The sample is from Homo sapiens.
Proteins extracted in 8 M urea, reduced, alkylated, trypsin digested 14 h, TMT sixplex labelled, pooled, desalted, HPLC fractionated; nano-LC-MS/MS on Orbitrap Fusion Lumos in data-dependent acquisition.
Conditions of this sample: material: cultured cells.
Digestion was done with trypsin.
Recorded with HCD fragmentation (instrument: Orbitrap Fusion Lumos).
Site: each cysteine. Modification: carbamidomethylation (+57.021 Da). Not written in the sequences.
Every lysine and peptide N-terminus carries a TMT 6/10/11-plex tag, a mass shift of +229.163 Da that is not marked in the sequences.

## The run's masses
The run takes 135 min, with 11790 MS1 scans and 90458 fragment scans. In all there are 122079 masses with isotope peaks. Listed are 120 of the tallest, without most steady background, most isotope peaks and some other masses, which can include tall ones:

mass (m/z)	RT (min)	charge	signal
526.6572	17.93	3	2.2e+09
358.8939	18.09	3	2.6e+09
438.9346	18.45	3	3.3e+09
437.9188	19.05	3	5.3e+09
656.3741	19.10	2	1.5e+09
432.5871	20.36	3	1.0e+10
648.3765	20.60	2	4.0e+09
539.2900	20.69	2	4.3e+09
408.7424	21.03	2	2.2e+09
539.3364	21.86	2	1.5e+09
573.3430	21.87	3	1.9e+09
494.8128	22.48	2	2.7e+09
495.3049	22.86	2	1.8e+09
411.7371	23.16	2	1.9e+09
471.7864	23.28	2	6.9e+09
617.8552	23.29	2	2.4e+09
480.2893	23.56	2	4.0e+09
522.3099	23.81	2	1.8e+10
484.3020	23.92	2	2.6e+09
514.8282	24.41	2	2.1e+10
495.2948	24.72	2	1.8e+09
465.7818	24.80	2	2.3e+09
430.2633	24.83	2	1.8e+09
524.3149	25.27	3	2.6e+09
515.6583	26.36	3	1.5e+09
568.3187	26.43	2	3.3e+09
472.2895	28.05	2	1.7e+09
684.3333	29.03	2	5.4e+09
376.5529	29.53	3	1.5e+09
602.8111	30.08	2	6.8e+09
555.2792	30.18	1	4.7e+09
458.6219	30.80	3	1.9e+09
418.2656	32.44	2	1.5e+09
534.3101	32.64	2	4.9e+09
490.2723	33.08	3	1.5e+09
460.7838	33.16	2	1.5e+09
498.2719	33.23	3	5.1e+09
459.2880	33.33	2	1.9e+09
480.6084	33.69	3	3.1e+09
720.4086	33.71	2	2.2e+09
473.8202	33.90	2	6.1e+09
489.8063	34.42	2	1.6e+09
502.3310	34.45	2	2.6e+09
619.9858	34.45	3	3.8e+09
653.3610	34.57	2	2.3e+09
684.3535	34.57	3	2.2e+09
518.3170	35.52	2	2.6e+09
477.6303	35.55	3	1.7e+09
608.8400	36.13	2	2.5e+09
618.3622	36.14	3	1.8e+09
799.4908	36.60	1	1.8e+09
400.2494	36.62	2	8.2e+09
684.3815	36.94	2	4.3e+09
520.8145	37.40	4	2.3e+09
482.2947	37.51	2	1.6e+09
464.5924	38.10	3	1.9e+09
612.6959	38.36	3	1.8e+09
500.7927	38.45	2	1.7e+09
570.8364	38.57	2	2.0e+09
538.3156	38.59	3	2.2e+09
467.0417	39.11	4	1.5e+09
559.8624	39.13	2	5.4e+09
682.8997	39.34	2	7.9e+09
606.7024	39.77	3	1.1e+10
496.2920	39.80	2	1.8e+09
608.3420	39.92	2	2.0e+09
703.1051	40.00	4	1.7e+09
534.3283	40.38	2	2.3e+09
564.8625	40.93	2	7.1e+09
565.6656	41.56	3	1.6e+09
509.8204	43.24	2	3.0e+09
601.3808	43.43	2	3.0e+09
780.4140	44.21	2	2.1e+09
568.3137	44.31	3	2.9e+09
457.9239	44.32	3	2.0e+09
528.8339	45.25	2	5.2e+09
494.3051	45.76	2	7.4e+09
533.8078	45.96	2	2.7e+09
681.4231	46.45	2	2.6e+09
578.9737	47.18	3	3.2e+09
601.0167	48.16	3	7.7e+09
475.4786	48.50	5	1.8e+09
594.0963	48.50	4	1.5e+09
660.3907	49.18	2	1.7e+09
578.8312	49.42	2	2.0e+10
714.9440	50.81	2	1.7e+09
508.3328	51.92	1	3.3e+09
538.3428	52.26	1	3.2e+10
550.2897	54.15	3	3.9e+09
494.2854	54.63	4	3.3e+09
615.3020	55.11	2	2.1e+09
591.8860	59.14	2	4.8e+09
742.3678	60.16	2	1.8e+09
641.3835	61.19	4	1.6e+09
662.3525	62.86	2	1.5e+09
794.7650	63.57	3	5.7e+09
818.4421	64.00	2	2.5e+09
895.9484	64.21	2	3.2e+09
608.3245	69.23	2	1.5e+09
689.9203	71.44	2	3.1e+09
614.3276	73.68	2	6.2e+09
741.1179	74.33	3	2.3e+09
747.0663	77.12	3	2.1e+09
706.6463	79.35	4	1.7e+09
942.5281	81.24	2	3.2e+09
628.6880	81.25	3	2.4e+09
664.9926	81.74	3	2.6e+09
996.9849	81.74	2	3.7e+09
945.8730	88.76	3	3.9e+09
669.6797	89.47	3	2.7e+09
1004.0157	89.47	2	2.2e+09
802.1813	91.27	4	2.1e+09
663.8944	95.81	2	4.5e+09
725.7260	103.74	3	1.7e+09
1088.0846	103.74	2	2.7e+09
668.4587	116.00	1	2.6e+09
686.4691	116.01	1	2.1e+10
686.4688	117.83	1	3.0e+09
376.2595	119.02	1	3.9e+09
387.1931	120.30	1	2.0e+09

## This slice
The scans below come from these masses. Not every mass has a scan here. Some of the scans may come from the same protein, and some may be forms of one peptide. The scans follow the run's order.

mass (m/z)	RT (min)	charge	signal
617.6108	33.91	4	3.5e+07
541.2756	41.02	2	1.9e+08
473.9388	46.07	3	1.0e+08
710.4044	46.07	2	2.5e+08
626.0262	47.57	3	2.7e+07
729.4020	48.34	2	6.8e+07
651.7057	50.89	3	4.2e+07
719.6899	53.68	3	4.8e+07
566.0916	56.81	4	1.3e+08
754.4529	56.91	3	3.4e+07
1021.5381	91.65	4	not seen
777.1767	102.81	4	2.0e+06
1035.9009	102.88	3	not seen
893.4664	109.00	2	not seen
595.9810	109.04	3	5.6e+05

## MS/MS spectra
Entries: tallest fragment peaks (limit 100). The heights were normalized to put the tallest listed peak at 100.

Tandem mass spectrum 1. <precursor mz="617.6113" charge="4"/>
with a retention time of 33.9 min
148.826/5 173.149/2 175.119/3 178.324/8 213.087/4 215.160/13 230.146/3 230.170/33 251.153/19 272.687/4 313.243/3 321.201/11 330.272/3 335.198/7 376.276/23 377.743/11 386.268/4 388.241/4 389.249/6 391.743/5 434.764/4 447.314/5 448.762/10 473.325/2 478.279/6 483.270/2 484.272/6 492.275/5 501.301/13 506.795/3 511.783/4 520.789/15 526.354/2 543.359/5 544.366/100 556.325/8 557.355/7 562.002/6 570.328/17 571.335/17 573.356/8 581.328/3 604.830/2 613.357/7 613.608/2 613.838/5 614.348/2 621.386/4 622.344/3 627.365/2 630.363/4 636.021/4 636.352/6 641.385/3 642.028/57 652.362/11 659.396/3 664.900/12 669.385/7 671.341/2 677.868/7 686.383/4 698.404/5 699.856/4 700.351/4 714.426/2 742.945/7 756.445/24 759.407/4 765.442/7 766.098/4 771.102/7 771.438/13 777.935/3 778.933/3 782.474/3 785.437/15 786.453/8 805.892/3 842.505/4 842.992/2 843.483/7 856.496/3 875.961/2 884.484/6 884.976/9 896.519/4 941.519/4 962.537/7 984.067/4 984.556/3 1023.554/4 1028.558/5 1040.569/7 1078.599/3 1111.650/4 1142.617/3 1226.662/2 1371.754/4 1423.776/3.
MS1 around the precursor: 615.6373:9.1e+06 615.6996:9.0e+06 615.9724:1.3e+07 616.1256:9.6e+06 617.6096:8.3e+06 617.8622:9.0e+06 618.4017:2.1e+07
Potential peptides:
- RDPALNSGVSQKPDPAK (0.99)
From: DNA topoisomerase 2-alpha (TOP2A, P11388)
Marked peaks: y1 = 376.28 | y2 = 447.31 | y3 = 544.37 | y3^2 = 272.69 | y4 = 659.40 | y5 = 756.45 | y6^2 = 557.36 | y7^2 = 621.39 | y8^2 = 664.90 | y10^2 = 742.95 | y12^2 = 843.48 | y15^2 = 984.07 | b1 = 386.27 | b2 = 501.30 | b2^2 = 251.15 | b4 = 669.39 | b4^2 = 335.20 | b5 = 782.47 | b5^2 = 391.74 | b6 = 896.52 | b6^2 = 448.76 | b7^2 = 492.28 | b8 = 1040.57 | b8^2 = 520.79 | b9^2 = 570.33 | b10 = 1226.66 | b10^2 = 613.84 | b11^2 = 677.87 | b12^2 = 856.50 | b12^3 = 571.34 | b14^2 = 962.54 | b14^3 = 642.03 | y3-H2O = 526.35 | y4-H2O = 641.39 | b2-NH3 = 484.27 | b3-NH3 = 581.33 | b4-NH3 = 652.36 | b5-NH3 = 765.44 | b7-H2O^2 = 483.27 | b8-H2O^2 = 511.78 | b10-H2O^2 = 604.83 | prec-NH3^4 = 613.36 | internal DP = 213.09 | internal SQK = 573.36 | internal QKPD = 698.40 | cleaved tag = 230.17 | prec-NH3^4 M+1 = 613.61

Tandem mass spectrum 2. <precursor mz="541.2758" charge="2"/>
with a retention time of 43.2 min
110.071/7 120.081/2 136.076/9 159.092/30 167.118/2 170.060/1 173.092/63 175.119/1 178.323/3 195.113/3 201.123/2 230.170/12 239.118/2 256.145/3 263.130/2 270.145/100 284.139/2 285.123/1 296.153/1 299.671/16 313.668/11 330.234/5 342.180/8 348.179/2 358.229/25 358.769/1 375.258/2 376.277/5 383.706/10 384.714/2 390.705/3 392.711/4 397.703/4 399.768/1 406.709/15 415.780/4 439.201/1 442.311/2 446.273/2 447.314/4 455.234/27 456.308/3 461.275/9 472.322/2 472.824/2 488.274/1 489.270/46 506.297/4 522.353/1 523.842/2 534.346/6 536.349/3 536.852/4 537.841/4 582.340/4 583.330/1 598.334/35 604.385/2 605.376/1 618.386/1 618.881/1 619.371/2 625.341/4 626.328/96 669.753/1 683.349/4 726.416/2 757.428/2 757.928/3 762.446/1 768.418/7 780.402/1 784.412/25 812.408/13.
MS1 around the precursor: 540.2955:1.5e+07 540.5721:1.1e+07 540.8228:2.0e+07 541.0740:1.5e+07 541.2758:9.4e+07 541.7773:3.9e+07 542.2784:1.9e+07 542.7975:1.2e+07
Potential peptides:
- QMHWPPG (0.80)
From: Adenosine 5'-monophosphoramidase HINT1 (HINT1, P49773), if the peptide is right
Marked peaks: y2 = 173.09 | y3 = 270.15 | b1 = 358.23 | b2 = 489.27 | b3 = 626.33 | b4 = 812.41 | b4^2 = 406.71 | b5^2 = 455.23 | b4-H2O^2 = 397.70 | a1 = 330.23 | a2 = 461.28 | a3 = 598.33 | a4 = 784.41 | internal PP-CO = 167.12 | internal PP = 195.11 | internal WP-CO = 256.15 | internal WP = 284.14 | immonium H = 110.07 | immonium W = 159.09 | cleaved tag = 230.17

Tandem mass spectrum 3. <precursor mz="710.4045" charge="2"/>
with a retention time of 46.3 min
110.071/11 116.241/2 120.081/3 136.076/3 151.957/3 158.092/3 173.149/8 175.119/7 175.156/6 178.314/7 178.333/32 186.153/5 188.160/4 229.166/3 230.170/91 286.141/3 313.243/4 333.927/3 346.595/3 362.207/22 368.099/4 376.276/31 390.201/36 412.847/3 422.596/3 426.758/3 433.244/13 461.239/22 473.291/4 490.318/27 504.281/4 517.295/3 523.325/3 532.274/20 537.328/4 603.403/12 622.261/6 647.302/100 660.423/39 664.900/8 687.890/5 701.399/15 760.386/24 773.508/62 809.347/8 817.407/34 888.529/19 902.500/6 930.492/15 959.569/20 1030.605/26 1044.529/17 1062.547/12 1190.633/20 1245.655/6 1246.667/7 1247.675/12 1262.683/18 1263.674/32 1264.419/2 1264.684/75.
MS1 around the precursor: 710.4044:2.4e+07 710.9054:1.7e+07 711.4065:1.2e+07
Potential peptides:
- CAADLGLNK (0.99)
From: Adenosine 5'-monophosphoramidase HINT1 (HINT1, P49773)
Marked peaks: y1 = 376.28 | y2 = 490.32 | y3 = 603.40 | y4 = 660.42 | y5 = 773.51 | y6 = 888.53 | y7 = 959.57 | y8 = 1030.61 | b1 = 390.20 | b2 = 461.24 | b3 = 532.27 | b4 = 647.30 | b5 = 760.39 | b6 = 817.41 | b7 = 930.49 | b8 = 1044.53 | y2-NH3 = 473.29 | a1 = 362.21 | a2 = 433.24 | a3 = 504.28 | a7 = 902.50 | prec-H2O^2 = 701.40 | internal DLG = 286.14 | cleaved tag = 230.17

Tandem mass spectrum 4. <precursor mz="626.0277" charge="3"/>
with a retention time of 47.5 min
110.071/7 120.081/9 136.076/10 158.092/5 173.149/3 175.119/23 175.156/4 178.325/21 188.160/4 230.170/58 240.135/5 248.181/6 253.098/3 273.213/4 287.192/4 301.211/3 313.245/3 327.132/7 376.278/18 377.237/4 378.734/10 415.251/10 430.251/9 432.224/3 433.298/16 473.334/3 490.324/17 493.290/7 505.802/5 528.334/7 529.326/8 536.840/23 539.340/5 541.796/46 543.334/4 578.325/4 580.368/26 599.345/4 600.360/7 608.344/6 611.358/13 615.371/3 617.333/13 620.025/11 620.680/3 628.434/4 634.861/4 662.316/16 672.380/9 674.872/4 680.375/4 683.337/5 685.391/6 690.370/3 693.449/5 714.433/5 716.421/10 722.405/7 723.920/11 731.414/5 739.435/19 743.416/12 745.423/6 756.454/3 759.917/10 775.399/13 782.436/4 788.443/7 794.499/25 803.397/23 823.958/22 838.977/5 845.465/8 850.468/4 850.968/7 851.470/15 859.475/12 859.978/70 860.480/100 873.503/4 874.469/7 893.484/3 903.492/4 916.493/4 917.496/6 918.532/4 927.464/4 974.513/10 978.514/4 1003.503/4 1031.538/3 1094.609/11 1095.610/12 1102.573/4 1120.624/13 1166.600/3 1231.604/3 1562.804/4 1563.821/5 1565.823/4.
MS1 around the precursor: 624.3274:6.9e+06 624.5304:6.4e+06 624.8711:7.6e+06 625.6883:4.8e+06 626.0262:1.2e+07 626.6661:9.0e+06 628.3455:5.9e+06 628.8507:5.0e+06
Potential peptides:
- AQ(+0.98)VARPGGDTIFGK (0.99)
From: Adenosine 5'-monophosphoramidase HINT1 (HINT1, P49773)
Marked peaks: y1 = 376.28 | y2 = 433.30 | y3 = 580.37 | y4 = 693.45 | y5 = 794.50 | y9 = 1120.62 | y12^2 = 723.92 | y13^2 = 788.44 | b1 = 301.21 | b2 = 430.25 | b3 = 529.33 | b4 = 600.36 | b5 = 756.45 | b5^2 = 378.73 | b9^2 = 541.80 | b12^2 = 722.41 | b5-NH3 = 739.44 | b10-NH3 = 1166.60 | a1 = 273.21 | prec-H2O^3 = 620.03 | internal PGGD = 327.13 | immonium F = 120.08 | cleaved tag = 230.17

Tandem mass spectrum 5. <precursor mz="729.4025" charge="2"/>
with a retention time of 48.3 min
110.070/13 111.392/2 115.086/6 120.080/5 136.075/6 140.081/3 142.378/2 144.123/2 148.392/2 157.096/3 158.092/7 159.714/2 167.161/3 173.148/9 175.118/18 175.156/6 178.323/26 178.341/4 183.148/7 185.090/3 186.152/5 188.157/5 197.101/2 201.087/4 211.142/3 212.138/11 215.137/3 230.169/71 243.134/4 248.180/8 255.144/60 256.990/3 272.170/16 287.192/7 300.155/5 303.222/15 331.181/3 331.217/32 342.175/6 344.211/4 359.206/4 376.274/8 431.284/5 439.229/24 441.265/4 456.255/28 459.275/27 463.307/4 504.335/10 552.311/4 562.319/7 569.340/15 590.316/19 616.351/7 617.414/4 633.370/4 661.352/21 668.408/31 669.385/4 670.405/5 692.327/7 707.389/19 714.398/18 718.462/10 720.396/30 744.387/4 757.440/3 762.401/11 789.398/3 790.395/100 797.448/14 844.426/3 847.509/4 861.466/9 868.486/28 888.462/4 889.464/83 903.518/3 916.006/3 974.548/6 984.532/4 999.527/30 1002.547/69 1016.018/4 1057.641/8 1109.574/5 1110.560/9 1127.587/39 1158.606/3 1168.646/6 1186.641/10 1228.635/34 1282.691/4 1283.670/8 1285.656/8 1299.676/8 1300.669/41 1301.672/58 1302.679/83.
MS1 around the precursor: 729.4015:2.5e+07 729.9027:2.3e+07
Potential peptides:
- TQMAEVLPSPR (0.99)
From: DNA topoisomerase 2-alpha (TOP2A, P11388)
Marked peaks: y1 = 175.12 | y2 = 272.17 | y3 = 359.21 | y4 = 456.26 | y5 = 569.34 | y6 = 668.41 | y7 = 797.45 | y8 = 868.49 | y9 = 999.53 | y10 = 1127.59 | b1 = 331.22 | b2 = 459.28 | b3 = 590.32 | b4 = 661.35 | b5 = 790.40 | b6 = 889.46 | b7 = 1002.55 | b9 = 1186.64 | y1-NH3 = 158.09 | y2-NH3 = 255.14 | y3-NH3 = 342.18 | y4-NH3 = 439.23 | y5-NH3 = 552.31 | y10-H2O = 1109.57 | y10-NH3 = 1110.56 | b2-H2O = 441.27 | b7-H2O = 984.53 | a1 = 303.22 | a2 = 431.28 | a3 = 562.32 | a5 = 762.40 | a6 = 861.47 | a7 = 974.55 | prec-H2O^2 = 720.40 | internal PS-CO = 157.10 | internal LP-CO = 183.15 | internal PS = 185.09 | internal AE = 201.09 | internal LP = 211.14 | internal AEV = 300.16 | cleaved tag = 230.17

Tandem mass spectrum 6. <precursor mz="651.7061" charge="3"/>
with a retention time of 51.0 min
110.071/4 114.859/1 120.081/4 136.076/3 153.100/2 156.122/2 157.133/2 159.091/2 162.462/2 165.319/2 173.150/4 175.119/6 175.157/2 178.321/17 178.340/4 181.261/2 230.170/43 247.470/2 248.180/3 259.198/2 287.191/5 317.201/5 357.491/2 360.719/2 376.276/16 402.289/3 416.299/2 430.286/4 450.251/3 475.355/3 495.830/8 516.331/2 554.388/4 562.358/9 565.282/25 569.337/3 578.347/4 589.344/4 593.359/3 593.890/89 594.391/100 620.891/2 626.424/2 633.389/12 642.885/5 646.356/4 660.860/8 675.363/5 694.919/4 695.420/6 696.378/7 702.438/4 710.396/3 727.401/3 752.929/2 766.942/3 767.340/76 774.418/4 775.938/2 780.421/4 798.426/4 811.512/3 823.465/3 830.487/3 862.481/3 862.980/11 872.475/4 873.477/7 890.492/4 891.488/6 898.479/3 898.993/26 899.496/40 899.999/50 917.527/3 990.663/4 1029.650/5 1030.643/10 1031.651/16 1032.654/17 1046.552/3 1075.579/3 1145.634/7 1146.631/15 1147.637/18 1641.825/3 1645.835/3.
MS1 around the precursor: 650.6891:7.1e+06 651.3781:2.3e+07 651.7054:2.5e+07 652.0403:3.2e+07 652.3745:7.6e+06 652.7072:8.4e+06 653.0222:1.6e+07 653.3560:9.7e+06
Potential peptides:
- GYDSDPVKAWK (0.99)
From: DNA topoisomerase 2-alpha (TOP2A, P11388)
Marked peaks: y1 = 376.28 | y2 = 562.36 | y3 = 633.39 | y3^2 = 317.20 | y4 = 990.66 | y4^2 = 495.83 | y6^2 = 593.89 | y8^2 = 694.92 | b1 = 287.19 | b2 = 450.25 | b3 = 565.28 | b5 = 767.34 | b8^2 = 660.86 | b9^2 = 696.38 | y7-NH3^2 = 642.89 | b10-H2O^2 = 780.42 | a1 = 259.20 | internal PVK = 554.39 | immonium Y = 136.08 | immonium W = 159.09 | cleaved tag = 230.17 | y6^2 M+1 = 594.39 | y8^2 M+1 = 695.42

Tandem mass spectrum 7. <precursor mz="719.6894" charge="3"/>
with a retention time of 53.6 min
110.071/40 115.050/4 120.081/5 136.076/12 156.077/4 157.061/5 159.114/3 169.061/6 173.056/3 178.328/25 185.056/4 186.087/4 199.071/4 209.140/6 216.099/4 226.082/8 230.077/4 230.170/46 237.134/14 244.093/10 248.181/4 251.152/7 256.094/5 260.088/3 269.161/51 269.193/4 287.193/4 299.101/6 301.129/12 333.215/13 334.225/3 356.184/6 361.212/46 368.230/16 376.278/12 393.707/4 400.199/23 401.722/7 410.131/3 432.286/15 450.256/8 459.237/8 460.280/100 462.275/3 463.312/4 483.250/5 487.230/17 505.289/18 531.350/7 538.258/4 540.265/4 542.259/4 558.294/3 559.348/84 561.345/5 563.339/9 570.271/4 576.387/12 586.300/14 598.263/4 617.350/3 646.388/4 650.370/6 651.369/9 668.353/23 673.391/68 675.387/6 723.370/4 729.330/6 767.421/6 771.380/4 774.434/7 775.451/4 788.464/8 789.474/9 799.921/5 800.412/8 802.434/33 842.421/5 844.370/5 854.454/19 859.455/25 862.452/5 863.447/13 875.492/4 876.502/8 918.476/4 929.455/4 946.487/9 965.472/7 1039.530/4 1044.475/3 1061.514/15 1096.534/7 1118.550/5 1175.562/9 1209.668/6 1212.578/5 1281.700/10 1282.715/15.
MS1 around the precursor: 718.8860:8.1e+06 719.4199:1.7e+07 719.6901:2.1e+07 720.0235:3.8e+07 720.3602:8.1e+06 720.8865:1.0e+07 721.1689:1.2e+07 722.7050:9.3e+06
Potential peptides:
- MVVNEGSDGGQSVYHVHL (0.99)
From: Adenosine 5'-monophosphoramidase HINT1 (HINT1, P49773)
Marked peaks: y2 = 269.16 | y3 = 368.23 | y4 = 505.29 | y5 = 668.35 | y6 = 767.42 | y7 = 854.45 | y9 = 1039.53 | b1 = 361.21 | b2 = 460.28 | b3 = 559.35 | b4 = 673.39 | b5 = 802.43 | b6 = 859.46 | b7 = 946.49 | b8 = 1061.51 | b10 = 1175.56 | y2-H2O = 251.15 | y8-NH3^2 = 483.25 | y10-NH3^2 = 540.27 | b6-NH3 = 842.42 | b7-NH3 = 929.46 | a1 = 333.22 | a2 = 432.29 | a3 = 531.35 | a5 = 774.43 | internal GG = 115.05 | internal DG = 173.06 | internal GQ = 186.09 | internal HV-CO = 209.14 | internal QS = 216.10 | internal NE-H2O = 226.08 | internal DGG = 230.08 | internal HV = 237.13 | internal NE = 244.09 | internal GSD = 260.09 | internal YH = 301.13 | internal VYH = 400.20 | internal SVYH = 487.23 | immonium H = 110.07 | immonium Y = 136.08 | cleaved tag = 230.17

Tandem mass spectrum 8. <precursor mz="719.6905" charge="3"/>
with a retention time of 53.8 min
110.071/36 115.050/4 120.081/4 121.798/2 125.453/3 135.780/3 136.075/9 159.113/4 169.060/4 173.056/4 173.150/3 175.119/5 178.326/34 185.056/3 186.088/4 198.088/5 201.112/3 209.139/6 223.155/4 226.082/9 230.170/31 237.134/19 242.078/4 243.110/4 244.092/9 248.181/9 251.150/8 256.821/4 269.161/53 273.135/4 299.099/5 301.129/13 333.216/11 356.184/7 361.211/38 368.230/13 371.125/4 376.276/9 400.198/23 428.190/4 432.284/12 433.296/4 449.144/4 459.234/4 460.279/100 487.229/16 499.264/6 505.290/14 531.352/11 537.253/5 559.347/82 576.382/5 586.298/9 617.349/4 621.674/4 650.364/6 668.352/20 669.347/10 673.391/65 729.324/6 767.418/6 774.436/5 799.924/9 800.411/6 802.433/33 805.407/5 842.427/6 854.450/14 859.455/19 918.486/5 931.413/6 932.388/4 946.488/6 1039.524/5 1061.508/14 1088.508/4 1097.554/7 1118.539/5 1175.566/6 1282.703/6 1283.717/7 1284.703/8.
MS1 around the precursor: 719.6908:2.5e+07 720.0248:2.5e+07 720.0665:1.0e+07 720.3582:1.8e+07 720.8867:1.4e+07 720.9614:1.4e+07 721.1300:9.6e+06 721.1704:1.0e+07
The same precursor as scan 7 and at about the same time. The peaks in common include that scan's b10, y2, y3, y4, y5, y6, y7 and y9.
Potential peptides:
- MVVNEGSDGGQSVYHVHL (0.99)
From: Adenosine 5'-monophosphoramidase HINT1 (HINT1, P49773)
Marked peaks: y2 = 269.16 | y3 = 368.23 | y4 = 505.29 | y5 = 668.35 | y6 = 767.42 | y7 = 854.45 | y9 = 1039.52 | b1 = 361.21 | b2 = 460.28 | b3 = 559.35 | b4 = 673.39 | b5 = 802.43 | b6 = 859.46 | b7 = 946.49 | b8 = 1061.51 | b9 = 1118.54 | b10 = 1175.57 | y2-H2O = 251.15 | b6-NH3 = 842.43 | a1 = 333.22 | a2 = 432.28 | a3 = 531.35 | a5 = 774.44 | a7 = 918.49 | internal GG = 115.05 | internal DG = 173.06 | internal GQ = 186.09 | internal HV-CO = 209.14 | internal NE-H2O = 226.08 | internal HV = 237.13 | internal GGQ = 243.11 | internal NE = 244.09 | internal YH-CO = 273.14 | internal YH = 301.13 | internal VYH = 400.20 | internal SVYH = 487.23 | internal VYHV = 499.26 | internal YHVH = 537.25 | immonium H = 110.07 | immonium Y = 136.08 | cleaved tag = 230.17

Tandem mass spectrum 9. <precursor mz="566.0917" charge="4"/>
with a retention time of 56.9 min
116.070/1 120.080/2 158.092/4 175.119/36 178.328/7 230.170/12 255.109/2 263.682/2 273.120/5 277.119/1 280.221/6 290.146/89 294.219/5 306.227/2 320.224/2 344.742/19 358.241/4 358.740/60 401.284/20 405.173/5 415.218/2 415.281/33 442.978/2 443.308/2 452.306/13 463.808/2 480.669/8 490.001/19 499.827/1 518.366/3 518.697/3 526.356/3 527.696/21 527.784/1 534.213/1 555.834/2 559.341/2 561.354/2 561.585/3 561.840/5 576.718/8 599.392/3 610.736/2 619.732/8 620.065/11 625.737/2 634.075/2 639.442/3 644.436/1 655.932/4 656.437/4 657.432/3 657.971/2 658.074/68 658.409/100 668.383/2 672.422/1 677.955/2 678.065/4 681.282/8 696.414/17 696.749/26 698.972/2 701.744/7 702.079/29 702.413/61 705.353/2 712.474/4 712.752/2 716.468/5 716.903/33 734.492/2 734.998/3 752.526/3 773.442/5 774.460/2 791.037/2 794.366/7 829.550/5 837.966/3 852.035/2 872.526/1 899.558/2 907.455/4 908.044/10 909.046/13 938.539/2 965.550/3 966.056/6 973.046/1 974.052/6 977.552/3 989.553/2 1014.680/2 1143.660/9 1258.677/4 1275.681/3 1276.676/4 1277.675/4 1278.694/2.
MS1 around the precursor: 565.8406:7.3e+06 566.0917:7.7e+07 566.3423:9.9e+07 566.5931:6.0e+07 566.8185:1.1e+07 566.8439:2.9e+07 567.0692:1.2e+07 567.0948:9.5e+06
Potential peptides:
- KEIPAKIIFEDDR (0.99)
From: Adenosine 5'-monophosphoramidase HINT1 (HINT1, P49773)
Marked peaks: y1 = 175.12 | y2 = 290.15 | y3 = 405.17 | y4 = 534.21 | y5 = 681.28 | y6 = 794.37 | y7 = 907.46 | y9^2 = 668.38 | y10^2 = 716.90 | y11^2 = 773.44 | y12^2 = 837.97 | b1^2 = 294.22 | b2 = 716.47 | b2^2 = 358.74 | b3 = 829.55 | b3^2 = 415.28 | b4^2 = 463.81 | b6^2 = 677.96 | b6^3 = 452.31 | b7^2 = 734.49 | b7^3 = 490.00 | b8^2 = 791.04 | b8^3 = 527.70 | b9^3 = 576.72 | b10^3 = 619.73 | b11^3 = 658.07 | b12^3 = 696.41 | y1-NH3 = 158.09 | y2-NH3 = 273.12 | prec-H2O^4 = 561.59 | prec-NH3^4 = 561.84 | internal FE = 277.12 | internal PAK = 526.36 | internal IPAK = 639.44 | internal PAKII = 752.53 | immonium F = 120.08 | cleaved tag = 230.17 | b10^3 M+1 = 620.07 | b11^3 M+1 = 658.41 | b12^3 M+1 = 696.75 | b7^2 M+1 = 735.00

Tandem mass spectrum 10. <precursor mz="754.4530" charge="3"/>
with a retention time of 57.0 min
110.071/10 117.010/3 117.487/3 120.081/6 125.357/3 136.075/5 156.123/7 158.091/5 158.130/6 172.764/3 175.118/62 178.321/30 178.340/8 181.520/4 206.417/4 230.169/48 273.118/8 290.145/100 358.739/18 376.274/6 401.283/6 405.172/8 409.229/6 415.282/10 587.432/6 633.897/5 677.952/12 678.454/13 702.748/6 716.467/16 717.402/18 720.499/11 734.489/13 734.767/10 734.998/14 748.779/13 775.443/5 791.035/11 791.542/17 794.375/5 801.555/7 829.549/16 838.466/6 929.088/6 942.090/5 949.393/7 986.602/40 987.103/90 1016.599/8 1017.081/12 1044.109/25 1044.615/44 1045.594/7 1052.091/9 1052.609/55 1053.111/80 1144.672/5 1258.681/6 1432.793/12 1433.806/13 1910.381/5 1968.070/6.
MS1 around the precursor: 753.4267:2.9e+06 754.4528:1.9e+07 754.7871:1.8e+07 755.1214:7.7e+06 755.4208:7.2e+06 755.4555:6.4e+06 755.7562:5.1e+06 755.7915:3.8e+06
The same neutral mass as scan 9, in a different charge state and at about the same time. The peaks in common include scan 9's b3, b3^2, b6^2, b7^2, b8^2, y1, y2 and y3.
Potential peptides:
- KEIPAKIIFEDDR (0.99)
From: Adenosine 5'-monophosphoramidase HINT1 (HINT1, P49773)
Marked peaks: y1 = 175.12 | y2 = 290.15 | y3 = 405.17 | y10 = 1432.79 | b1 = 587.43 | b2 = 716.47 | b2^2 = 358.74 | b3 = 829.55 | b3^2 = 415.28 | b6^2 = 677.95 | b7^2 = 734.49 | b8^2 = 791.04 | b10^2 = 929.09 | b11^2 = 986.60 | b12^2 = 1044.11 | y1-NH3 = 158.09 | y2-NH3 = 273.12 | a3 = 801.56 | prec-NH3^3 = 748.78 | immonium F = 120.08 | cleaved tag = 230.17 | b6^2 M+1 = 678.45 | b7^2 M+1 = 735.00 | b8^2 M+1 = 791.54 | b11^2 M+1 = 987.10 | b12^2 M+1 = 1044.62 | y10 M+1 = 1433.81

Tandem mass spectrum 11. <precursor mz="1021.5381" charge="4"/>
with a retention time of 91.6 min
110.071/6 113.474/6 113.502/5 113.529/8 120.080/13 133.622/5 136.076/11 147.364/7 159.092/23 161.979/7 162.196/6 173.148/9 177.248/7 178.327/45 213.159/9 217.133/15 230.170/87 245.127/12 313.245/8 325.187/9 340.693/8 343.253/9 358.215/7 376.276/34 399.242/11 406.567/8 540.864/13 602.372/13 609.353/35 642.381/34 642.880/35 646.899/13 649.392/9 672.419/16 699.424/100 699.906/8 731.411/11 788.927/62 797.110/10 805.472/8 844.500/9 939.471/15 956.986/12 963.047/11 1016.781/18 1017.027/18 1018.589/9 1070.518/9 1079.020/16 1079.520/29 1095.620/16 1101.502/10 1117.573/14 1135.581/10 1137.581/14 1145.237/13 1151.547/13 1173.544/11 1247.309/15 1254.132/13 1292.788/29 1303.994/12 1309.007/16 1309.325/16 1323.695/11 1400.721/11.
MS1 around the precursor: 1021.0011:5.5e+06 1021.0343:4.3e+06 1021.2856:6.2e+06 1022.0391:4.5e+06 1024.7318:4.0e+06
Potential peptides:
- AGEMELKPFN(+0.98)GEDYTCITFQPDLSKFK (0.80)
From: DNA topoisomerase 2-alpha (TOP2A, P11388), if the peptide is right
Marked peaks: y1 = 376.28 | y5^2 = 540.86 | y7 = 1292.79 | y7^2 = 646.90 | y17^2 = 1254.13 | b7^2 = 609.35 | b9^2 = 731.41 | b10^2 = 788.93 | b13^2 = 939.47 | b16^2 = 1151.55 | y12-NH3^2 = 963.05 | prec-H2O^4 = 1017.03 | immonium F = 120.08 | immonium Y = 136.08 | cleaved tag = 230.17

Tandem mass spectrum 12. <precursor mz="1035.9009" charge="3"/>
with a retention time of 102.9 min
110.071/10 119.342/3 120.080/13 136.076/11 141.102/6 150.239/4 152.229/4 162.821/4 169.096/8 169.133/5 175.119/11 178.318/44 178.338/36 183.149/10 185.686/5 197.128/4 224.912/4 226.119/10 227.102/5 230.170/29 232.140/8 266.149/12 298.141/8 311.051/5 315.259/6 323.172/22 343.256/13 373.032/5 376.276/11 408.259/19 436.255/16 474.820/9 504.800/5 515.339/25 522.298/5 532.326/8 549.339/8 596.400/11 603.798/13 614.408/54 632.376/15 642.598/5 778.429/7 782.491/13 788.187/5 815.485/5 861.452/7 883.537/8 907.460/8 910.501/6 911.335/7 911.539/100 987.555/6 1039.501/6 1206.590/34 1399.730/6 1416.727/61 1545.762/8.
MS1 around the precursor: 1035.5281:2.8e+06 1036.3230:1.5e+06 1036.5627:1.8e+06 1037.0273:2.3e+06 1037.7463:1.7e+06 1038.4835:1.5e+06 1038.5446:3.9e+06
Potential peptides:
- LATVPAEPPAGLLTEPLPAMEQQTVFR (0.90)
From: Autophagy-related protein 2 homolog A (ATG2A, Q2TAZ0)
Marked peaks: y1 = 175.12 | y4 = 522.30 | y6 = 778.43 | y7 = 907.46 | y10 = 1206.59 | y10^2 = 603.80 | y12 = 1416.73 | y13 = 1545.76 | b1 = 343.26 | b3 = 515.34 | b4 = 614.41 | b6 = 782.49 | b7 = 911.54 | b4-H2O = 596.40 | a1 = 315.26 | internal PA-CO = 141.10 | internal PA = 169.10 | internal VP-CO = 169.13 | internal VP = 197.13 | internal PAG = 226.12 | internal EP = 227.10 | internal PPA = 266.15 | internal PAE = 298.14 | internal PPAG = 323.17 | internal PPAGL = 436.26 | internal PPAGLL = 549.34 | immonium F = 120.08 | cleaved tag = 230.17

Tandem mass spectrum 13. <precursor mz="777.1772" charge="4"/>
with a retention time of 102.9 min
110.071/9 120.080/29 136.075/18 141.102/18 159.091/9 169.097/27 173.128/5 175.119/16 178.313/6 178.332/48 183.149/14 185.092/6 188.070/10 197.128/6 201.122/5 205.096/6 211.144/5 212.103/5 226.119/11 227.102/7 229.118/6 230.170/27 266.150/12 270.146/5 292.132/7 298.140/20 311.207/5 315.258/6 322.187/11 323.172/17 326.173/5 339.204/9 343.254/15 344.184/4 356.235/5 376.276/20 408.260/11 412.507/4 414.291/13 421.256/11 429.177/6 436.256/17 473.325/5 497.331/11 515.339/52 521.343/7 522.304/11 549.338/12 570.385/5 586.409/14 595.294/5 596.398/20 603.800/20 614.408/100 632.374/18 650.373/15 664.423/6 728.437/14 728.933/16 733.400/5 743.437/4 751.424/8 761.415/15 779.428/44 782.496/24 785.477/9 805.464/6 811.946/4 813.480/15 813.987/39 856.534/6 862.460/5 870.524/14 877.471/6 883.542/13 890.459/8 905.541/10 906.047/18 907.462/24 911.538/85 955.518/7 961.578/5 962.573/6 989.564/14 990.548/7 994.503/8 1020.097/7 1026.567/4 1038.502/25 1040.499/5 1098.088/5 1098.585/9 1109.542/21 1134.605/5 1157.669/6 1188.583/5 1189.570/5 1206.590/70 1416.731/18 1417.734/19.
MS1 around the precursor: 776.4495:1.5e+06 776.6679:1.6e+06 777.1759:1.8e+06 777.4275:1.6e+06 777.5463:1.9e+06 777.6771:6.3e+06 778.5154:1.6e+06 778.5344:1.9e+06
Same neutral mass as scan 12, in a different charge state and at about the same time. The peaks in common include that scan's b6, b7, y1, y4, y7, y10, y10^2 and y12.
Potential peptides:
- LATVPAEPPAGLLTEPLPAMEQQTVFR (0.99)
From: Autophagy-related protein 2 homolog A (ATG2A, Q2TAZ0)
Marked peaks: y1 = 175.12 | y2 = 322.19 | y3 = 421.26 | y4 = 522.30 | y7 = 907.46 | y8 = 1038.50 | y9 = 1109.54 | y10 = 1206.59 | y10^2 = 603.80 | y12 = 1416.73 | y20^2 = 1098.09 | b1 = 343.25 | b2 = 414.29 | b3 = 515.34 | b4 = 614.41 | b6 = 782.50 | b7 = 911.54 | y10-H2O = 1188.58 | y10-NH3 = 1189.57 | b3-H2O = 497.33 | b4-H2O = 596.40 | a1 = 315.26 | a4 = 586.41 | a7 = 883.54 | internal PA-CO = 141.10 | internal PA = 169.10 | internal TV-CO = 173.13 | internal PL-CO = 183.15 | internal VP = 197.13 | internal TV = 201.12 | internal PL = 211.14 | internal PAG = 226.12 | internal EP = 227.10 | internal PPA = 266.15 | internal PAE = 298.14 | internal PPAG = 323.17 | internal LTE-H2O = 326.17 | internal PAGL = 339.20 | internal LTE = 344.18 | internal PAME = 429.18 | internal PPAGL = 436.26 | internal PPAGLL = 549.34 | immonium F = 120.08 | cleaved tag = 230.17 | y20^2 M+1 = 1098.59 | y12 M+1 = 1417.73

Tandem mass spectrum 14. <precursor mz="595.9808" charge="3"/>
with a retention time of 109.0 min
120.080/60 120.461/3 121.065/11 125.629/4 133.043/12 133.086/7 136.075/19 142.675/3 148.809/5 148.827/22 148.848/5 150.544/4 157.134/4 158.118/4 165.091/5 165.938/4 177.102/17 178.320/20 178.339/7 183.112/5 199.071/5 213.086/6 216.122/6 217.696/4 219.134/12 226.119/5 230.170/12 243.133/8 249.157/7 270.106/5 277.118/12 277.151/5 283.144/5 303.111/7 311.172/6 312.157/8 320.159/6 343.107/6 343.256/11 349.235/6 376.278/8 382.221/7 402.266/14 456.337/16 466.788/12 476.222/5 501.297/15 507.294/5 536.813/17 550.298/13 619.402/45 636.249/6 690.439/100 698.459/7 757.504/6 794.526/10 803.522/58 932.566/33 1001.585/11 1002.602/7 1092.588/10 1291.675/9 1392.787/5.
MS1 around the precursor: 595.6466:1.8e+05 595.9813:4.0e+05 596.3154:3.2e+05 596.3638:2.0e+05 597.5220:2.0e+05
Potential peptides:
- LLYAIECAAGFELS (0.99)
From: Ubiquitin-protein ligase E3C (UBE3C, Q15386)
Marked peaks: y2 = 219.13 | b1 = 343.26 | b2 = 456.34 | b3 = 619.40 | b4 = 690.44 | b5 = 803.52 | b6 = 932.57 | b7 = 1092.59 | internal IE = 243.13 | internal FE = 277.12 | internal CAA = 303.11 | immonium F = 120.08 | immonium C(cam) = 133.04 | immonium Y = 136.08 | cleaved tag = 230.17

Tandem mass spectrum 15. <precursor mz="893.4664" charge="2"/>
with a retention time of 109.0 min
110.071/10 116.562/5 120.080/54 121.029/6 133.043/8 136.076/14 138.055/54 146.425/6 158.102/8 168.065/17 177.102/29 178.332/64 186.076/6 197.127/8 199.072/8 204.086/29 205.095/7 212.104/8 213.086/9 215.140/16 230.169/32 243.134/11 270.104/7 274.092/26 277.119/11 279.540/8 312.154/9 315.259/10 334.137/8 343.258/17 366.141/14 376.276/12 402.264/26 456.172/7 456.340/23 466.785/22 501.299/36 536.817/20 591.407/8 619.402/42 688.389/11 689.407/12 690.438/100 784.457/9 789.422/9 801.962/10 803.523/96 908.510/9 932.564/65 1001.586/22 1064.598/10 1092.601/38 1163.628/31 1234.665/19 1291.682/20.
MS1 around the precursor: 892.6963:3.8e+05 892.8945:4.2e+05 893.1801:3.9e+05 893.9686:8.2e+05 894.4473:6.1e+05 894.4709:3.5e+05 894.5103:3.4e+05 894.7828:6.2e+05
Same neutral mass as scan 14, at another charge and at about the same time. Recurring here: scan 14's b1, b2, b3, b4, b5, b6 and b7.
Potential peptides:
- LLYAIECAAGFELS (0.99)
From: Ubiquitin-protein ligase E3C (UBE3C, Q15386)
Marked peaks: b1 = 343.26 | b2 = 456.34 | b3 = 619.40 | b4 = 690.44 | b5 = 803.52 | b6 = 932.56 | b7 = 1092.60 | b8 = 1163.63 | b9 = 1234.67 | b10 = 1291.68 | a1 = 315.26 | a3 = 591.41 | a7 = 1064.60 | internal IE-CO = 215.14 | internal IE = 243.13 | internal FE = 277.12 | internal GFE = 334.14 | immonium F = 120.08 | immonium C(cam) = 133.04 | immonium Y = 136.08 | cleaved tag = 230.17

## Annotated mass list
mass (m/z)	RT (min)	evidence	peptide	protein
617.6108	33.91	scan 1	RDPALNSGVSQKPDPAK	TOP2A
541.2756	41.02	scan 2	QMHWPPG (uncertain)	HINT1, if the peptide is right
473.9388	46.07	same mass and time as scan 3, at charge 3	CAADLGLNK	HINT1
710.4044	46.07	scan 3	CAADLGLNK	HINT1
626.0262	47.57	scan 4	AQ(+0.98)VARPGGDTIFGK	HINT1
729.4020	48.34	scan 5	TQMAEVLPSPR	TOP2A
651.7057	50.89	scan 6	GYDSDPVKAWK	TOP2A
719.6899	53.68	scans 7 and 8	MVVNEGSDGGQSVYHVHL	HINT1
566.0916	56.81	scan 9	KEIPAKIIFEDDR	HINT1
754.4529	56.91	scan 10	KEIPAKIIFEDDR	HINT1
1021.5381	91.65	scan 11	AGEMELKPFN(+0.98)GEDYTCITFQPDLSKFK (uncertain)	TOP2A, if the peptide is right
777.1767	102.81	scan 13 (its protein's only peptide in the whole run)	LATVPAEPPAGLLTEPLPAMEQQTVFR	ATG2A (rests on one peptide)
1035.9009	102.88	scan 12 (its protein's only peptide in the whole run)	LATVPAEPPAGLLTEPLPAMEQQTVFR	ATG2A (rests on one peptide)
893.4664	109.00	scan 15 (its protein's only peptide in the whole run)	LLYAIECAAGFELS	UBE3C (rests on one peptide)
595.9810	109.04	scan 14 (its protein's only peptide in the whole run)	LLYAIECAAGFELS	UBE3C (rests on one peptide)

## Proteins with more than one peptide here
- Scans 1, 5 and 6: 3 peptides of DNA topoisomerase 2-alpha (TOP2A, P11388). These scans cover residues 1081-1091, 1205-1215 and 1443-1459 of its 1531 residues. Scan 11 may belong here too.
- Scans 3, 4, 7, 8, 9 and 10: 4 peptides of Adenosine 5'-monophosphoramidase HINT1 (HINT1, P49773). These scans cover residues 8-21, 25-37, 84-92 and 96-113 of its 126 residues. Scan 2 may belong here too.